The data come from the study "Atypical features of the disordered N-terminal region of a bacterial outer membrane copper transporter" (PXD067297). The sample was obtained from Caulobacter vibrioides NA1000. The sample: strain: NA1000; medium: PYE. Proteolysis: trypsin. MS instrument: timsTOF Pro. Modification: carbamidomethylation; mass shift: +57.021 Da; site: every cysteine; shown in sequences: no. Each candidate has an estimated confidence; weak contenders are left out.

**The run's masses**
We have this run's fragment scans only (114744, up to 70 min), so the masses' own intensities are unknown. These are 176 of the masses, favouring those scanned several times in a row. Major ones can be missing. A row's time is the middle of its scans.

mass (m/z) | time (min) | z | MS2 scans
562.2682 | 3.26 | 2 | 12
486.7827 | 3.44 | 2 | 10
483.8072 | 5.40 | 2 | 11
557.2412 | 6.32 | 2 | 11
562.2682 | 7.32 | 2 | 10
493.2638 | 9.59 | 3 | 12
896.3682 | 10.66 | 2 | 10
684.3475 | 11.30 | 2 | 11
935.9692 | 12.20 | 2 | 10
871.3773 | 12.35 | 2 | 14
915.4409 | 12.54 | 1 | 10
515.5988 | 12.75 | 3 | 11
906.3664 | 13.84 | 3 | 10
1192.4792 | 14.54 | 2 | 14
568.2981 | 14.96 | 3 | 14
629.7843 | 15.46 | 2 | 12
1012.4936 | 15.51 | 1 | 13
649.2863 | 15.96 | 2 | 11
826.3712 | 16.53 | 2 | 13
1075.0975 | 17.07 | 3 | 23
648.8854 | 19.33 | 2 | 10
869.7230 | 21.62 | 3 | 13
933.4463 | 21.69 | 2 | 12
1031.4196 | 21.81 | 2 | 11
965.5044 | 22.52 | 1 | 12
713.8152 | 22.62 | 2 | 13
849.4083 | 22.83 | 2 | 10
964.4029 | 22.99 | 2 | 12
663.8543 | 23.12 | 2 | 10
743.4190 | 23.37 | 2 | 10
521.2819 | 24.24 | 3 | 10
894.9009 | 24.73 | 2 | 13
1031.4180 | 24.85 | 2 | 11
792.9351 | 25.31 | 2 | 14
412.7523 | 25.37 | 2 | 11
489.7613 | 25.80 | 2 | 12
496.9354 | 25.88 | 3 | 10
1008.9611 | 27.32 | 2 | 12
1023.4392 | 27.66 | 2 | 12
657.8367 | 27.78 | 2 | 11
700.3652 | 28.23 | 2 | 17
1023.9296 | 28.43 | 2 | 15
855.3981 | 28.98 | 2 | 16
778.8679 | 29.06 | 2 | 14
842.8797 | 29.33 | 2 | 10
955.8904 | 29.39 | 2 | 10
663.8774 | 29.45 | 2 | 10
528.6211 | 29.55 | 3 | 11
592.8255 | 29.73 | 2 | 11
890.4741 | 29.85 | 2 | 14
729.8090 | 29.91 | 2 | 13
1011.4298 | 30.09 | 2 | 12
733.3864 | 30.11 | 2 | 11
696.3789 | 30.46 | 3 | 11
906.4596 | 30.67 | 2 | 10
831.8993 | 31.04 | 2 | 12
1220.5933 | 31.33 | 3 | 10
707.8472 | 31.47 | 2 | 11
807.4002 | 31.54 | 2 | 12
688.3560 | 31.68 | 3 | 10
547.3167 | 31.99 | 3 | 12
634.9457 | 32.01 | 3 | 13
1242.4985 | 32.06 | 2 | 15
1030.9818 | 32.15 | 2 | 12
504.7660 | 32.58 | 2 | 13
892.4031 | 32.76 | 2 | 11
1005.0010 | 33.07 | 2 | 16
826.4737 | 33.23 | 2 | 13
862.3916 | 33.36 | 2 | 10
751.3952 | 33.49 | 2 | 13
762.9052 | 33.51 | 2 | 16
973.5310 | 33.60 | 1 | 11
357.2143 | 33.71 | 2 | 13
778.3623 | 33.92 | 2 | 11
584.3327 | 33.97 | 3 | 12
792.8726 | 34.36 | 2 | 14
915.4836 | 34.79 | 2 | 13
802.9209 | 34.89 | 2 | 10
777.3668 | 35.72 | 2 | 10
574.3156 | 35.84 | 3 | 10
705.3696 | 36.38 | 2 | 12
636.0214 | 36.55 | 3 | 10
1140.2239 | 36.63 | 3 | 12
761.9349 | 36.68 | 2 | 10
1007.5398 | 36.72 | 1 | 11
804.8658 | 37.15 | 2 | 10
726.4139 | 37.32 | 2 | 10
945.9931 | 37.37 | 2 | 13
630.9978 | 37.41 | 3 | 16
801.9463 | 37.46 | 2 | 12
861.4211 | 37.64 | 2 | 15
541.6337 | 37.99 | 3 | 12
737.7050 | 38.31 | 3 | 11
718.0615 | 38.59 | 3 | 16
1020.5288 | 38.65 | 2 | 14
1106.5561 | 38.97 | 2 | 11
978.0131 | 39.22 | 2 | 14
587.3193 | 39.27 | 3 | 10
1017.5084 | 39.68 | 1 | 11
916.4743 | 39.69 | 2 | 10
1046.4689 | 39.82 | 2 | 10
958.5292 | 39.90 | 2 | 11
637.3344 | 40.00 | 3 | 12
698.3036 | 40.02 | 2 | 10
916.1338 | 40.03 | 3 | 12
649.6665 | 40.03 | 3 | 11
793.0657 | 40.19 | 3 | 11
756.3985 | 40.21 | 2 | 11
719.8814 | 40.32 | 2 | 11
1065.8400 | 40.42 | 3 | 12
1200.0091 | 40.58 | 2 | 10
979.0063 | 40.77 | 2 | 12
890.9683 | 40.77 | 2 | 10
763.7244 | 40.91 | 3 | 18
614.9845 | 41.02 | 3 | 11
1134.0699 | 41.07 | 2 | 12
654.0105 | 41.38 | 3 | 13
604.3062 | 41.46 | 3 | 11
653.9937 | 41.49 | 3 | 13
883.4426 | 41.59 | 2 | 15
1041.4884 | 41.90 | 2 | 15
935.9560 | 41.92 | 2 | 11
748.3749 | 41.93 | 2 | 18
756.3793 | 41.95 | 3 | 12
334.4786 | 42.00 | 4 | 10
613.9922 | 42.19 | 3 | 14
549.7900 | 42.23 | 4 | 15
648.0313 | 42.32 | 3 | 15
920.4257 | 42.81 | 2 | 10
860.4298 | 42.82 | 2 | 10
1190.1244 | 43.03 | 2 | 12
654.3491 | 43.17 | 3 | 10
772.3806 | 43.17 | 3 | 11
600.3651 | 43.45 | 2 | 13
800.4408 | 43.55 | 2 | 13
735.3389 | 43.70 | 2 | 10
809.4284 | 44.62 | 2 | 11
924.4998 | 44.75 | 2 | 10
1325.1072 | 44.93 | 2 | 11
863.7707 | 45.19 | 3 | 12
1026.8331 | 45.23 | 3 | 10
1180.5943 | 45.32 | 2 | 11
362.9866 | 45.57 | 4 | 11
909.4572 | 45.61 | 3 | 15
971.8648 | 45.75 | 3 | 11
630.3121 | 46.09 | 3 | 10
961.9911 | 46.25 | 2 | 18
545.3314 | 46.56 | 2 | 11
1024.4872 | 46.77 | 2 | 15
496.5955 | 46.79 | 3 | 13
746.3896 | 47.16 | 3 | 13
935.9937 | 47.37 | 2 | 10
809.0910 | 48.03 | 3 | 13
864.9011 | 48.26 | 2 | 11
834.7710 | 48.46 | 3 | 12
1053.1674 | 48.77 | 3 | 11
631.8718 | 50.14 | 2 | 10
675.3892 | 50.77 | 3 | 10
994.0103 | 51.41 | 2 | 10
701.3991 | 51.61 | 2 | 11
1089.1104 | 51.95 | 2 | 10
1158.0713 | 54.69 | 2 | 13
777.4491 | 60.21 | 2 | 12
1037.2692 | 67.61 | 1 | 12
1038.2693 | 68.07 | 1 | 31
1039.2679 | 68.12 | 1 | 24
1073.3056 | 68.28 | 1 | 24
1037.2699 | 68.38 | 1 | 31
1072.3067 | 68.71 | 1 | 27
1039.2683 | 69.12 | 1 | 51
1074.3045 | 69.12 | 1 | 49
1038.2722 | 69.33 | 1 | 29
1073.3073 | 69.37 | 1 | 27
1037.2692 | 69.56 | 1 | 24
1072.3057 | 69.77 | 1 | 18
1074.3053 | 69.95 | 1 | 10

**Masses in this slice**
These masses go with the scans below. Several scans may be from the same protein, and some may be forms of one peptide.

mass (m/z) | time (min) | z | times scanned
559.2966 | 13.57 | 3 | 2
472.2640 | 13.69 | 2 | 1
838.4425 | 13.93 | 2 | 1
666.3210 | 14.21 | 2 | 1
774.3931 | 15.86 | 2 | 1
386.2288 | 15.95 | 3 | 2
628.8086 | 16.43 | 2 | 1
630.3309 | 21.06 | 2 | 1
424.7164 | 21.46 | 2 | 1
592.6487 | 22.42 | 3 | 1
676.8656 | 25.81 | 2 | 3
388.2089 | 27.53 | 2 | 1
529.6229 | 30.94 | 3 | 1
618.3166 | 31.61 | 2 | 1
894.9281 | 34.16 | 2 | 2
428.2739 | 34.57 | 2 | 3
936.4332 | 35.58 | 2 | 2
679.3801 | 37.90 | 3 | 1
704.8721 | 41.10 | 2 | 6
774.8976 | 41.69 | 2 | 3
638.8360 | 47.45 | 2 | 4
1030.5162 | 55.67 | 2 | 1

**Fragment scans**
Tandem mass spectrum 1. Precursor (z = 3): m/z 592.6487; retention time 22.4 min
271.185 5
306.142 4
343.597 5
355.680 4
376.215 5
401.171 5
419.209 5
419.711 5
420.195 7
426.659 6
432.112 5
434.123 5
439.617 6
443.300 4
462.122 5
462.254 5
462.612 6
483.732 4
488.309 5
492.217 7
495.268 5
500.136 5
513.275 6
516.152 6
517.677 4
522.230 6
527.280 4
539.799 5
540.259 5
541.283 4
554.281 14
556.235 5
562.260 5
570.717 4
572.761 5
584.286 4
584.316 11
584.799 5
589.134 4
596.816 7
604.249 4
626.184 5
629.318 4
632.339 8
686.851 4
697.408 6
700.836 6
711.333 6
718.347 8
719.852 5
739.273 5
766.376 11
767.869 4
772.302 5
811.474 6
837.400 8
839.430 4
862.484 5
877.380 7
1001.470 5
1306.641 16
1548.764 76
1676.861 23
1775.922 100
Peak identities:
m/z 376.22: y4
m/z 513.28: y5
m/z 584.32: y6
m/z 697.41: y7
m/z 1306.64: y12
m/z 718.35: y13++
m/z 1548.76: y14
m/z 1676.86: y15
m/z 837.40: b7
m/z 419.21: b7++
m/z 483.73: b8++
m/z 596.82: b10++
m/z 632.34: b11++
m/z 495.27: y5-H2O
m/z 766.38: y14-NH3++
m/z 1775.92: prec
Putative peptide: VKLEN(+0.98)DHEIIAHTAGK
P(correct): 95%

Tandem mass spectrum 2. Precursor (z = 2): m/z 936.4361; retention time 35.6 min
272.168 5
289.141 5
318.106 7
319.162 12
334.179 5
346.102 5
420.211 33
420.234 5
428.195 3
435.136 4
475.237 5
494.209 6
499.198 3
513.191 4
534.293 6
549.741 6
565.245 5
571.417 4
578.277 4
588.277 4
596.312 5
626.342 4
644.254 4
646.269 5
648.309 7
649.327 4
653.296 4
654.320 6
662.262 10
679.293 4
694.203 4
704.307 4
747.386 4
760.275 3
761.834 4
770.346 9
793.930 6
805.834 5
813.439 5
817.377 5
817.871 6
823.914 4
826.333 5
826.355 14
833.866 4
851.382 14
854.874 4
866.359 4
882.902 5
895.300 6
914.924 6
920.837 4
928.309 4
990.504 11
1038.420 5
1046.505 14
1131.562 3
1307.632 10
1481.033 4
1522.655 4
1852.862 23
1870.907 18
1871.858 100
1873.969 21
Peak identities: none
Putative peptide: unidentified

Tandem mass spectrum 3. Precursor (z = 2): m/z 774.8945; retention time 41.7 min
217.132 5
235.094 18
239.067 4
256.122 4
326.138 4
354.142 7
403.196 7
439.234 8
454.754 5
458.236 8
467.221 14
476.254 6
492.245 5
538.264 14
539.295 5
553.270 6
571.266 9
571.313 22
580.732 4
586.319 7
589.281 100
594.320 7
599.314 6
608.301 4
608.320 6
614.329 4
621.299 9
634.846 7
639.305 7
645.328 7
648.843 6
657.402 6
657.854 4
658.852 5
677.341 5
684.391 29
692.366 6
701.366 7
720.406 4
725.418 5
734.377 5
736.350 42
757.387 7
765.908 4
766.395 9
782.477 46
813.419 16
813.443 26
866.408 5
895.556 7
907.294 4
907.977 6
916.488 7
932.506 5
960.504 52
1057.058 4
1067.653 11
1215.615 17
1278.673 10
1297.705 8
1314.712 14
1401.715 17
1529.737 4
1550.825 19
Peak identities:
m/z 235.09: y2
m/z 589.28: y6
m/z 736.35: y7
m/z 571.31: b5
m/z 684.39: b6
m/z 813.44: b7
m/z 960.50: b8
m/z 1215.62: b11
m/z 608.32: b11++
m/z 1314.71: b12
m/z 657.85: b12++
m/z 1401.72: b13
m/z 701.37: b13++
m/z 571.27: y6-H2O
m/z 599.31: b11-H2O++
m/z 648.84: b12-H2O++
m/z 692.37: b13-H2O++
m/z 932.51: a8
m/z 766.40: prec-NH3++
m/z 403.20: int(FPGT)
Putative peptide: AKEELLEFPGTVSE
P(correct): 99%

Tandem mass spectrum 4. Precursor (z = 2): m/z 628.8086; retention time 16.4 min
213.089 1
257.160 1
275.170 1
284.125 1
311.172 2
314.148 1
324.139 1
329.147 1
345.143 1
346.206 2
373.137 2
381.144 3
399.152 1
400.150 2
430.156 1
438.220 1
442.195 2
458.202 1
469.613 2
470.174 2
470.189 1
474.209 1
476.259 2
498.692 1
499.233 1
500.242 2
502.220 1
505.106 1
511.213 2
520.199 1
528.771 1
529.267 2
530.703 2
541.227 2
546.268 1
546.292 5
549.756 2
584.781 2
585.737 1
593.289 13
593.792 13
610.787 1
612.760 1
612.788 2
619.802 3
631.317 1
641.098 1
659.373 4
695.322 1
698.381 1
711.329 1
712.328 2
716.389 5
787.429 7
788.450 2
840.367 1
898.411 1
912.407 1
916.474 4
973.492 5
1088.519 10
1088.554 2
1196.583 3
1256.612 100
Peak identities:
m/z 275.17: y2
m/z 346.21: y3
m/z 546.29: y5
m/z 659.37: y6
m/z 716.39: y7
m/z 787.43: y8
m/z 916.47: y9
m/z 973.49: y10
m/z 1088.52: y11
m/z 593.29: y12++
m/z 284.13: b3
m/z 470.19: b5
m/z 541.23: b6
m/z 711.33: b8
m/z 257.16: y2-H2O
m/z 529.27: y5-NH3
m/z 698.38: y7-H2O
m/z 584.78: y12-NH3++
m/z 442.20: a5
m/z 619.80: prec-H2O++
m/z 1256.61: prec
m/z 329.15: int(EAQ)
m/z 373.14: int(DGEA)
m/z 399.15: int(PDGE)
m/z 593.79: y12++ M+1
Putative peptide: APDGEAGLAEAQK
P(correct): 99%

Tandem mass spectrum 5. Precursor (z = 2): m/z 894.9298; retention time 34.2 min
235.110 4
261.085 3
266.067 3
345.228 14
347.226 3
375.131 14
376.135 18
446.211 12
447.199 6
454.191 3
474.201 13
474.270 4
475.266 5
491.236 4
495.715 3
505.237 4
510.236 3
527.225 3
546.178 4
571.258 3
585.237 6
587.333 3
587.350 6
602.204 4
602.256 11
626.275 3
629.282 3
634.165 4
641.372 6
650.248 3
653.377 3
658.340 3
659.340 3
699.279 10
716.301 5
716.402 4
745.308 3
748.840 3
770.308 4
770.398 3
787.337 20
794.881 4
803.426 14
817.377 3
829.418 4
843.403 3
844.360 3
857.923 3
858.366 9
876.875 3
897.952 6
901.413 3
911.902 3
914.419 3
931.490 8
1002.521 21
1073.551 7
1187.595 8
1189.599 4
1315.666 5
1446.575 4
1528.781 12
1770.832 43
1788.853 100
Peak identities:
m/z 345.23: y3
m/z 474.27: y4
m/z 587.35: y5
m/z 716.40: y6
m/z 803.43: y7
m/z 931.49: y8
m/z 1002.52: y9
m/z 1073.55: y10
m/z 1187.60: y11
m/z 1315.67: y12
m/z 658.34: y12++
m/z 1528.78: y14
m/z 829.42: y15++
m/z 375.13: b3
m/z 474.20: b4
m/z 602.26: b5
m/z 716.30: b6
m/z 787.34: b7
m/z 858.37: b8
m/z 585.24: b5-NH3
m/z 699.28: b6-NH3
m/z 770.31: b7-NH3
m/z 1788.85: prec
Putative peptide: MENVQNAAQSELEAVR
P(correct): 99%

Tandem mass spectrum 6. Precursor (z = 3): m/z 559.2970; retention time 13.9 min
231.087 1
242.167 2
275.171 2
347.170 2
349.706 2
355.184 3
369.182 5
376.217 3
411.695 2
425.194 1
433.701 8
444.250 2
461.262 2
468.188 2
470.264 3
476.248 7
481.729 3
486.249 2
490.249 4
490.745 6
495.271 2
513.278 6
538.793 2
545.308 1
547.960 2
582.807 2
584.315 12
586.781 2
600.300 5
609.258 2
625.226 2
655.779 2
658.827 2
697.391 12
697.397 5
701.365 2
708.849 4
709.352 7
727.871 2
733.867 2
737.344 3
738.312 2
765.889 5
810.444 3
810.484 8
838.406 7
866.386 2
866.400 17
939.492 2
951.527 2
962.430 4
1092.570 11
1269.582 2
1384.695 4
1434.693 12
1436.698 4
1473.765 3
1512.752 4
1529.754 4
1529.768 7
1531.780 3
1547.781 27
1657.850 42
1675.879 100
Compared with scan 1, the neutral mass is about 100.06 Da lighter. Shared peaks include that scan's y4, y5, y6 and y7. Moved by the same mass, divided by the ion's charge: that scan's b7++ to 369.18 (b6++ here), b8++ to 433.70 (b7++ here).
Peak identities:
m/z 275.17: y3
m/z 376.22: y4
m/z 513.28: y5
m/z 584.32: y6
m/z 697.40: y7
m/z 810.48: y8
m/z 470.26: y9++
m/z 538.79: y10++
m/z 1434.69: y13
m/z 1547.78: y14
m/z 600.30: b5
m/z 369.18: b6++
m/z 866.40: b7
m/z 433.70: b7++
m/z 490.25: b8++
m/z 1092.57: b9
m/z 701.37: b12++
m/z 1529.77: b14
m/z 495.27: y5-H2O
m/z 461.26: y9-H2O++
m/z 708.85: y13-H2O++
m/z 765.89: y14-NH3++
m/z 425.19: b7-NH3++
m/z 481.73: b8-NH3++
m/z 1384.70: b12-NH3
m/z 727.87: b13-H2O++
m/z 1512.75: b14-NH3
m/z 838.41: a7
m/z 1675.88: prec
Putative peptide: KLENDHEIIAHTAGK
P(correct): 99%

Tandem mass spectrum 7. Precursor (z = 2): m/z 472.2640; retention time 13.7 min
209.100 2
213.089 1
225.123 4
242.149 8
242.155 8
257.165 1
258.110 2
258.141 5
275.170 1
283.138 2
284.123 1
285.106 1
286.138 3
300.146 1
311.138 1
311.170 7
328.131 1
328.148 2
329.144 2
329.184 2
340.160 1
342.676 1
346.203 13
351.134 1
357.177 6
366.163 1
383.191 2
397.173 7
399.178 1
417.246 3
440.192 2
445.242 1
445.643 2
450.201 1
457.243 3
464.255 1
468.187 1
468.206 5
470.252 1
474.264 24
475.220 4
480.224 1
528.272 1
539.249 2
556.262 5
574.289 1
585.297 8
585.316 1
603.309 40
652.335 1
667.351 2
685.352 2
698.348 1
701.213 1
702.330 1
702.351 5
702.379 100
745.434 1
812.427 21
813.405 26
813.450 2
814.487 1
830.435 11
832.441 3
Peak identities:
m/z 275.17: y2
m/z 346.20: y3
m/z 417.25: y4
m/z 474.26: y5
m/z 603.31: y6
m/z 702.38: y7
m/z 830.44: y8
m/z 242.15: b2
m/z 470.25: b4
m/z 258.14: y2-NH3
m/z 329.18: y3-NH3
m/z 457.24: y5-NH3
m/z 585.30: y6-H2O
m/z 685.35: y7-NH3
m/z 812.43: y8-H2O
m/z 813.41: y8-NH3
m/z 225.12: b2-NH3
m/z 652.34: b7-NH3
m/z 258.11: int(EGA)
m/z 286.14: int(VEG)
m/z 329.14: int(EGAA)
m/z 357.18: int(QVE)
Putative peptide: LQVEGAAQK
P(correct): 99%

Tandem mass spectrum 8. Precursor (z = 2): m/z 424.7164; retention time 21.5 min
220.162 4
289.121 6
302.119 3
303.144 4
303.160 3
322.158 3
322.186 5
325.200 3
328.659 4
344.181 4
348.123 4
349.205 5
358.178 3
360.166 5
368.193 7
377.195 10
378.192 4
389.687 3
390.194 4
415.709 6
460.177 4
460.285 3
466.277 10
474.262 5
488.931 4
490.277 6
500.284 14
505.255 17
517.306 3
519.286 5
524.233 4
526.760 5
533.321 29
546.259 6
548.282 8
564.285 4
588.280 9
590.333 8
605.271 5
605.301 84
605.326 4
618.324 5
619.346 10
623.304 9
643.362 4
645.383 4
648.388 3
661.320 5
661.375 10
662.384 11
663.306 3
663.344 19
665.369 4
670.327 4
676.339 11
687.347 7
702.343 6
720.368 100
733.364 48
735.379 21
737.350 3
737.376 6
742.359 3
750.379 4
Peak identities:
m/z 344.18: y3
m/z 500.28: y4
m/z 663.34: y5
m/z 720.37: y6
m/z 505.26: b5
m/z 733.36: b7
m/z 358.18: b7-H2O++
m/z 415.71: prec-H2O++
m/z 377.20: int(GYR)
m/z 490.28: int(GYRL)
m/z 548.28: int(YRLD)
Putative peptide: GAGYRLDP
P(correct): 99%

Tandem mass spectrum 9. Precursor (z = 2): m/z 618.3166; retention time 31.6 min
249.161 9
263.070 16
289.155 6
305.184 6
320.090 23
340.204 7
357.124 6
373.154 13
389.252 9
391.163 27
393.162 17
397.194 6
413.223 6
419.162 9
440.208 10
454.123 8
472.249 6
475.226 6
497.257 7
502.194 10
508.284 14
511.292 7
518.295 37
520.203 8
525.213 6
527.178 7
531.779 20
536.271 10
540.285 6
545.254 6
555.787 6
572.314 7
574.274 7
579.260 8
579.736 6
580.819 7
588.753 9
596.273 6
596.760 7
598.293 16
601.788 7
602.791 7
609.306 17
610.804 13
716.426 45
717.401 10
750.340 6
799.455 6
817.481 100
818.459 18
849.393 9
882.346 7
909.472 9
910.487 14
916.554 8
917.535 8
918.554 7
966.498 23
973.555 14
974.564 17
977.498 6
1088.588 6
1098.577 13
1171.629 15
Peak identities:
m/z 389.25: y3
m/z 518.30: y4
m/z 716.43: y6
m/z 817.48: y7
m/z 916.55: y8
m/z 973.56: y9
m/z 1088.59: y10
m/z 263.07: b2
m/z 320.09: b3
m/z 419.16: b4
m/z 520.20: b5
m/z 799.46: y7-H2O
m/z 502.19: b5-H2O
m/z 391.16: a4
m/z 609.31: prec-H2O++
Putative peptide: M(+15.99)DGVTVVETLR
P(correct): 99%

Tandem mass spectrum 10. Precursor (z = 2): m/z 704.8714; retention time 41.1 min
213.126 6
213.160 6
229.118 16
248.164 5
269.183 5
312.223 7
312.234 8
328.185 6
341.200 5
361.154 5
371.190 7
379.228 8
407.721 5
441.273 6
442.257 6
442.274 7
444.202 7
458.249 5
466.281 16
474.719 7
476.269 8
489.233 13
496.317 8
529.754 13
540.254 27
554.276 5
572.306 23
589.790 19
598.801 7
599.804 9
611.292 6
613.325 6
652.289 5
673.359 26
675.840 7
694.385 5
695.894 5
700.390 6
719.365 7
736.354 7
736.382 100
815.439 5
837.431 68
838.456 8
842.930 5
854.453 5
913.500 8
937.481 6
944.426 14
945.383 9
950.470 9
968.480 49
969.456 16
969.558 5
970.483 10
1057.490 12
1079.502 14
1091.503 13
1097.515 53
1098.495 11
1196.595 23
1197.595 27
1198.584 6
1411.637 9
Peak identities:
m/z 248.16: y2
m/z 476.27: y4
m/z 736.38: y6
m/z 837.43: y7
m/z 968.48: y8
m/z 1097.52: y9
m/z 1196.60: y10
m/z 598.80: y10++
m/z 213.16: b2
m/z 312.22: b3
m/z 441.27: b4
m/z 572.31: b5
m/z 673.36: b6
m/z 719.37: y6-NH3
m/z 950.47: y8-H2O
m/z 1079.50: y9-H2O
m/z 540.25: y9-H2O++
m/z 589.79: y10-H2O++
m/z 229.12: int(VE)
m/z 489.23: int(PYDL)
m/z 1197.60: y10 M+1
Putative peptide: VLVEMTPYDLTK
P(correct): 99%

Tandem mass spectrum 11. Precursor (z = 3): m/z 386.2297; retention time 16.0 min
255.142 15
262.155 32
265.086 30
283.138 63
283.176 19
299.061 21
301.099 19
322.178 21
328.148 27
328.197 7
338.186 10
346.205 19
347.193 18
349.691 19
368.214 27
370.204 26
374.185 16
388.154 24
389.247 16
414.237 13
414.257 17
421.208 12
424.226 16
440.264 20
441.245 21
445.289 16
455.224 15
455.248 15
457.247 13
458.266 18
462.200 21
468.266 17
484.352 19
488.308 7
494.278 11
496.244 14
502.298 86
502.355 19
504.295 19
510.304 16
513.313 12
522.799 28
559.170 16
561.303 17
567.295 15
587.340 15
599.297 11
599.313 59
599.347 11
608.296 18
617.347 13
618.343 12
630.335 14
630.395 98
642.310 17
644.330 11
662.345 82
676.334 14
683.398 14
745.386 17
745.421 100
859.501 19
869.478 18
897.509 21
Peak identities:
m/z 346.21: y4
m/z 502.30: y6
m/z 630.40: y7
m/z 745.42: y8
m/z 328.20: b7++
m/z 414.24: int(IDKG)
Putative peptide: IGGAIDKGVGAAK
P(correct): 90%

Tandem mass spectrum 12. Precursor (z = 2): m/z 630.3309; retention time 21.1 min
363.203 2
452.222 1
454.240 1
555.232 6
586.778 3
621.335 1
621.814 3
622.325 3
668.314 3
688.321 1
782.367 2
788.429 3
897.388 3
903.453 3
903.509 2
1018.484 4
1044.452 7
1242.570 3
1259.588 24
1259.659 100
Peak identities:
m/z 788.43: y8
m/z 903.45: y9
m/z 452.22: y9++
m/z 1018.48: y10
m/z 621.34: prec-H2O++
m/z 621.81: prec-NH3++
m/z 1259.66: prec
Putative peptide: KLDDGGGSELIR
P(correct): 90%

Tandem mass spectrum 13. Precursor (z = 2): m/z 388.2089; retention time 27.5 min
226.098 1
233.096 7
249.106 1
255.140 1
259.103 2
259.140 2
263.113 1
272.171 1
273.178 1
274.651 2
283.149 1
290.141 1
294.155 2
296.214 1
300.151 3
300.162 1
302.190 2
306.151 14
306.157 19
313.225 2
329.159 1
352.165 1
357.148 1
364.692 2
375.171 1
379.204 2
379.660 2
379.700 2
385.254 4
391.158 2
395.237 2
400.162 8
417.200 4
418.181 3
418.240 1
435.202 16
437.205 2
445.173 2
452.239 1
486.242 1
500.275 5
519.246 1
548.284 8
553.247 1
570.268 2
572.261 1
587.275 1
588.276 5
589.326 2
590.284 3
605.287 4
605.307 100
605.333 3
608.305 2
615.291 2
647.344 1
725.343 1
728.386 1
Peak identities:
m/z 306.16: y2
m/z 435.20: y3
m/z 548.28: y4
m/z 274.65: y4++
m/z 605.31: y5
m/z 417.20: y3-H2O
m/z 418.18: y3-NH3
m/z 588.28: y5-NH3
m/z 294.16: y5-H2O++
m/z 379.20: prec-H2O++
m/z 379.70: prec-NH3++
Putative peptide: GLGIEMR
P(correct): 95%

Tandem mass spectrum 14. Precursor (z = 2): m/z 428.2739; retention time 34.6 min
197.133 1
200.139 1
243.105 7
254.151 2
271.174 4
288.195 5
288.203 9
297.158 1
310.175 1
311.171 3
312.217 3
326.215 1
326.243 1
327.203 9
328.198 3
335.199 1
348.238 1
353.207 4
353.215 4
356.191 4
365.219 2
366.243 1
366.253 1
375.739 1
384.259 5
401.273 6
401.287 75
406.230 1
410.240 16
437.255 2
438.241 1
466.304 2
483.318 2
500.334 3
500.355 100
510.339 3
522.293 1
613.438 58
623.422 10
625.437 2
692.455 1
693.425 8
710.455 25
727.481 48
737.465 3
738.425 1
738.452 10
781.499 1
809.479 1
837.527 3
Peak identities:
m/z 288.20: y2
m/z 401.29: y3
m/z 500.36: y4
m/z 613.44: y5
m/z 727.48: y6
m/z 243.11: b3
m/z 356.19: b4
m/z 271.17: y2-NH3
m/z 384.26: y3-NH3
m/z 710.46: y6-NH3
m/z 781.50: y7-NH3
m/z 437.26: b5-H2O
m/z 438.24: b5-NH3
m/z 328.20: a4
m/z 326.24: int(LVL)
m/z 327.20: int(NLV)
Putative peptide: GANLVLLR
P(correct): 65%
Alternative assignments: GANLVLIR, 30%
The I/L forms fit the peaks equally well.

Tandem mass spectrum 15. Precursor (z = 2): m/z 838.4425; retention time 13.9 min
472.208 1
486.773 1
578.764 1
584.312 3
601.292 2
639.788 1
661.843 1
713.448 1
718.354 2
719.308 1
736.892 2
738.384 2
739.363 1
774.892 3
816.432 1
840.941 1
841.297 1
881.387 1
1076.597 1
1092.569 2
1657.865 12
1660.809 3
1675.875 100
Peak identities:
m/z 584.31: y6
m/z 1076.60: y10
m/z 1092.57: b9
m/z 736.89: b13++
m/z 1675.88: prec
Putative peptide: KLENDHEIIAHTAGK
P(correct): 60%

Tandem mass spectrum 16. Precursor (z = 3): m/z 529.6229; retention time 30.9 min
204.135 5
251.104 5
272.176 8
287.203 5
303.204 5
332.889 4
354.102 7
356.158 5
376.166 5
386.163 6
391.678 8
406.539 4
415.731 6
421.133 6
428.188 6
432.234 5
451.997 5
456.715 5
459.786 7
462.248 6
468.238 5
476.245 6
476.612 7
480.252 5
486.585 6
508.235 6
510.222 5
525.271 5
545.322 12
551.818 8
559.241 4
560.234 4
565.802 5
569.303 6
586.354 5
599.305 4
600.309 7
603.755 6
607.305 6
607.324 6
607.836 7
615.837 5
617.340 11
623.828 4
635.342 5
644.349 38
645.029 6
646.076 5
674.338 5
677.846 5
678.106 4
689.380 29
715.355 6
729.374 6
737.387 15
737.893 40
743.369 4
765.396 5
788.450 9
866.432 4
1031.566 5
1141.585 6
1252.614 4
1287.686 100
Peak identities:
m/z 204.14: y2
m/z 303.20: y3
m/z 545.32: y5
m/z 689.38: y7
m/z 788.45: y8
m/z 1031.57: y10
m/z 615.84: y12++
m/z 1287.69: y13
m/z 644.35: y13++
m/z 737.39: y14++
m/z 607.32: y12-NH3++
m/z 635.34: y13-H2O++
m/z 569.30: b11-H2O++
m/z 272.18: a2
Putative peptide: IWGQADKVGSLEVGK
P(correct): 99%

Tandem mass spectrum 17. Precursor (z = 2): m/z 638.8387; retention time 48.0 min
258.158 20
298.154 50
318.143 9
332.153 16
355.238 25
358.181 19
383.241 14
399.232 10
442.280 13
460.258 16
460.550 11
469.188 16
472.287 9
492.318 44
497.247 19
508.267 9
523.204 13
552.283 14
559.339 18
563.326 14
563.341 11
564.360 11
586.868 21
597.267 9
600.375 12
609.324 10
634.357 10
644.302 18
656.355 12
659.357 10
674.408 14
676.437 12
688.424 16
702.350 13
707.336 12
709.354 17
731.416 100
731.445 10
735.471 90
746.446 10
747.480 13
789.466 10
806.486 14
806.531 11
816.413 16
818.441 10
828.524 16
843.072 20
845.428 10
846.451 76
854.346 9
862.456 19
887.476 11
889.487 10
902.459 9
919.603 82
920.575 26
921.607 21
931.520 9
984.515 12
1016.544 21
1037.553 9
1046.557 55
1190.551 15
Peak identities:
m/z 563.33: y5
m/z 634.36: y6
m/z 731.42: y7
m/z 846.45: y8
m/z 1046.56: y10
m/z 318.14: b3
Putative peptide: VMSIDPAAFIGR
P(correct): 50%
Alternative assignments: VMSLDPAAFIGR, 50%
The I/L forms fit the peaks equally well.

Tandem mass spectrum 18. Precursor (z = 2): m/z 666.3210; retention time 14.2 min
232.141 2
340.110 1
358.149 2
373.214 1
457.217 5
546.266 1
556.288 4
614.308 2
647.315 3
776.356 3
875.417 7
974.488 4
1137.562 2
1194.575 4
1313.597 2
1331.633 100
Peak identities:
m/z 232.14: y2
m/z 546.27: y5
m/z 647.32: y6
m/z 776.36: y7
m/z 875.42: y8
m/z 974.49: y9
m/z 1137.56: y10
m/z 1194.58: y11
m/z 358.15: b3
m/z 457.22: b4
m/z 556.29: b5
m/z 1331.63: prec
Putative peptide: HGYVVETAQDGR
P(correct): 99%

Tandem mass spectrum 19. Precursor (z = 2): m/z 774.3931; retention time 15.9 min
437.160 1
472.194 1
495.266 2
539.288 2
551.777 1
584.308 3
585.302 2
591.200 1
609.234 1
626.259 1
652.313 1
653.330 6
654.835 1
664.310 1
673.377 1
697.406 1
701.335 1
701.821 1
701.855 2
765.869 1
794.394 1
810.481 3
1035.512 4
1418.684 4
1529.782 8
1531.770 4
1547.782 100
Relative to scan 6, this peptide measures about 128.10 Da lighter. Shared peaks include scan 6's y6, y7 and y8.
Peak identities:
m/z 584.31: y6
m/z 697.41: y7
m/z 810.48: y8
m/z 653.33: y12++
m/z 1035.51: b9
m/z 701.34: b13++
m/z 495.27: y5-H2O
m/z 664.31: b12-NH3++
m/z 765.87: prec-NH3++
m/z 1547.78: prec
Putative peptide: LENDHEIIAHTAGK
P(correct): 90%

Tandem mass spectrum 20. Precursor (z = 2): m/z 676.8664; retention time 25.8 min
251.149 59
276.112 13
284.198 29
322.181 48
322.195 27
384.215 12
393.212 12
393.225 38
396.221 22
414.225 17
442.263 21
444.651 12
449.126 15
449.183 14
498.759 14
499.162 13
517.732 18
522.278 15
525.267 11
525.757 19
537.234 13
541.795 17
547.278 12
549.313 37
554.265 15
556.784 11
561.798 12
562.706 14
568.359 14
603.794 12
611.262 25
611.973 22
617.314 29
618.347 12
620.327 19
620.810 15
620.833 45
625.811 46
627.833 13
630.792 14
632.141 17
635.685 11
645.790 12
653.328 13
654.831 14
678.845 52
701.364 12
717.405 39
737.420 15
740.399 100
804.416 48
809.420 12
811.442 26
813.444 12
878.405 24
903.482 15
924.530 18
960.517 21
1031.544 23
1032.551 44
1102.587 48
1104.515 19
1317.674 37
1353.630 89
Peak identities:
m/z 547.28: y5
m/z 804.42: y8
m/z 903.48: y9
m/z 960.52: y10
m/z 1031.54: y11
m/z 1102.59: y12
m/z 620.33: y13++
m/z 251.15: b2
m/z 322.18: b3
m/z 393.23: b4
m/z 549.31: b6
m/z 618.35: b7-H2O
m/z 717.41: b8-H2O
m/z 284.20: int(VAI)
Putative peptide: LHAAGVSVAIN(+0.98)GSR
P(correct): 80%

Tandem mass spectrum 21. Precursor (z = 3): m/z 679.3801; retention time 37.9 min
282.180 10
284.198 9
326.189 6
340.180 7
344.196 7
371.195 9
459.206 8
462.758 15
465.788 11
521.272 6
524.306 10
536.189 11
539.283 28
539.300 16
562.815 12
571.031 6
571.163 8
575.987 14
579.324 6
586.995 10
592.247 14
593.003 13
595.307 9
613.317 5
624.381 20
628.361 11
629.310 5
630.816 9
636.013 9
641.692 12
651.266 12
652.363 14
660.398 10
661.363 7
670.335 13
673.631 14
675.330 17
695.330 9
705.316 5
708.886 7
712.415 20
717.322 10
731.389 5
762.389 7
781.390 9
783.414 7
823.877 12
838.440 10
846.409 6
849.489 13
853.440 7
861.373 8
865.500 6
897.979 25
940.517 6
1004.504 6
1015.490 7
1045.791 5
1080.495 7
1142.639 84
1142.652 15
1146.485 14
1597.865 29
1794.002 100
Peak identities:
m/z 465.79: y9++
m/z 1142.64: y11
m/z 628.36: y12++
m/z 712.42: y14++
m/z 1597.87: y16
m/z 1794.00: y18
m/z 340.18: b3
m/z 613.32: b6
m/z 562.82: y11-H2O++
m/z 595.31: b6-H2O
m/z 282.18: int(PAI)
m/z 371.20: int(PVSS)
m/z 539.28: int(PVSSPA)
Putative peptide: LEPVSSPAIPN(+0.98)GTLVIKDGK
P(correct): 45%

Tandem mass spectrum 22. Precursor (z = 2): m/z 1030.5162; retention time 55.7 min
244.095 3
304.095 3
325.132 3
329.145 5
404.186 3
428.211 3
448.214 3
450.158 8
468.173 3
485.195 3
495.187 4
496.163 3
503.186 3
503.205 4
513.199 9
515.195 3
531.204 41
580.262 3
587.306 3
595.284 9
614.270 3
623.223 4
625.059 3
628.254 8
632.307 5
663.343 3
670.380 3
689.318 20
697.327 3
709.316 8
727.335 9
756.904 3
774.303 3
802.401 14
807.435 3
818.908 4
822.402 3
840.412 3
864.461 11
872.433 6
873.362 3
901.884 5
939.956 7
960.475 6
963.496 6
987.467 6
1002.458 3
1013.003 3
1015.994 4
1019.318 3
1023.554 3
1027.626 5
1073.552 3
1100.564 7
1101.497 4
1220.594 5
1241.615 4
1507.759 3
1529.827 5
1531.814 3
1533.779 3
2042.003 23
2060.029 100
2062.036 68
Peak identities:
m/z 404.19: y3
m/z 632.31: y5
m/z 689.32: y6
m/z 802.40: y7
m/z 960.48: y9
m/z 1073.55: y10
m/z 1529.83: y14
m/z 531.20: b5
m/z 628.25: b6
m/z 727.34: b7
m/z 840.41: b8
m/z 987.47: b9
m/z 1100.56: b10
m/z 756.90: y14-NH3++
m/z 807.44: y15-NH3++
m/z 513.20: b5-H2O
m/z 709.32: b7-H2O
m/z 822.40: b8-H2O
m/z 1241.62: b12-NH3
m/z 503.21: a5
m/z 2060.03: prec
m/z 329.15: int(VND)
Putative peptide: EGDQTPVLFLSALGEVNDR
P(correct): 99%

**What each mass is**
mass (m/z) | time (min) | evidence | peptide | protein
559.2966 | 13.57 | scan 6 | KLENDHEIIAHTAGK | infA
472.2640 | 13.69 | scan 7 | LQVEGAAQK | CC_0938
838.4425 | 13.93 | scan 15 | KLENDHEIIAHTAGK (uncertain) | infA, if the peptide is right
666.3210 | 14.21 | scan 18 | HGYVVETAQDGR | Regulatory protein VirG (A0A0H3C6V8)
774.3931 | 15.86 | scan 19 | LENDHEIIAHTAGK | infA
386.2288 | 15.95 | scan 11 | IGGAIDKGVGAAK | CC_0938
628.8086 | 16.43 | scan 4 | APDGEAGLAEAQK | Two-component response regulator (A0A0H3CD88)
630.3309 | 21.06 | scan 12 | KLDDGGGSELIR | Regulatory protein VirG (A0A0H3C6V8)
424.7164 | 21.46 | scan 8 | GAGYRLDP | Two-component response regulator (A0A0H3CD88)
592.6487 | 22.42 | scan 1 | VKLEN(+0.98)DHEIIAHTAGK | infA
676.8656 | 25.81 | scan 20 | LHAAGVSVAIN(+0.98)GSR (uncertain) | Imidazolonepropionase related amidohydrolase (A0A0H3C8U8), if the peptide is right
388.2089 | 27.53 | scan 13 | GLGIEMR | qoxC
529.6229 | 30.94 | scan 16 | IWGQADKVGSLEVGK | Imidazolonepropionase related amidohydrolase (A0A0H3C8U8)
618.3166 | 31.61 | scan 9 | M(+15.99)DGVTVVETLR | Two-component response regulator (A0A0H3CD88)
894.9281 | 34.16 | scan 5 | MENVQNAAQSELEAVR | Regulatory protein VirG (A0A0H3C6V8)
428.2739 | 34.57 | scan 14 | GANLVLLR (I or L uncertain) | Imidazolonepropionase related amidohydrolase (A0A0H3C8U8)
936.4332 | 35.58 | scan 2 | unknown | -
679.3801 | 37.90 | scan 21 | LEPVSSPAIPN(+0.98)GTLVIKDGK (only a guess) | Imidazolonepropionase related amidohydrolase (A0A0H3C8U8), if the peptide is right
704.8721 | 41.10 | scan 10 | VLVEMTPYDLTK | infA
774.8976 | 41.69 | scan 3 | AKEELLEFPGTVSE | infA
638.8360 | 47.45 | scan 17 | VMSIDPAAFIGR (I or L uncertain) | Glycosyltransferase (A0A0H3CCD2)
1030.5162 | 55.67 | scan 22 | EGDQTPVLFLSALGEVNDR | Two-component response regulator (A0A0H3CD88)

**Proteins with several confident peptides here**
- Scans 1, 3, 6, 10 and 19: 5 peptides of Translation initiation factor IF-1 (infA, Q9A5V4). These scans cover residues 2-15, 24-39 and 53-64 of its 72 residues. Scan 15 may belong here too.
- Scans 4, 8, 9 and 22: 4 peptides of Two-component response regulator (CCNA_02845, A0A0H3CD88). These scans cover residues 30-42, 57-67, 69-87 and 216-223 of its 223 residues.
- Scans 5, 12 and 18: 3 peptides of Regulatory protein VirG (CCNA_01240, A0A0H3C6V8). These scans cover residues 1-16, 42-53 and 226-237 of its 254 residues.
- Scans 7 and 11: 2 peptides of UPF0337 protein CC_0938 (CC_0938, Q9A9N8). These scans cover residues 8-20 and 32-40 of its 67 residues.
- Scans 14 and 16: 2 peptides of Imidazolonepropionase related amidohydrolase (CCNA_02051, A0A0H3C8U8). These scans cover residues 211-218 and 382-396 of its 450 residues. Scans 20 and 21 may belong here too.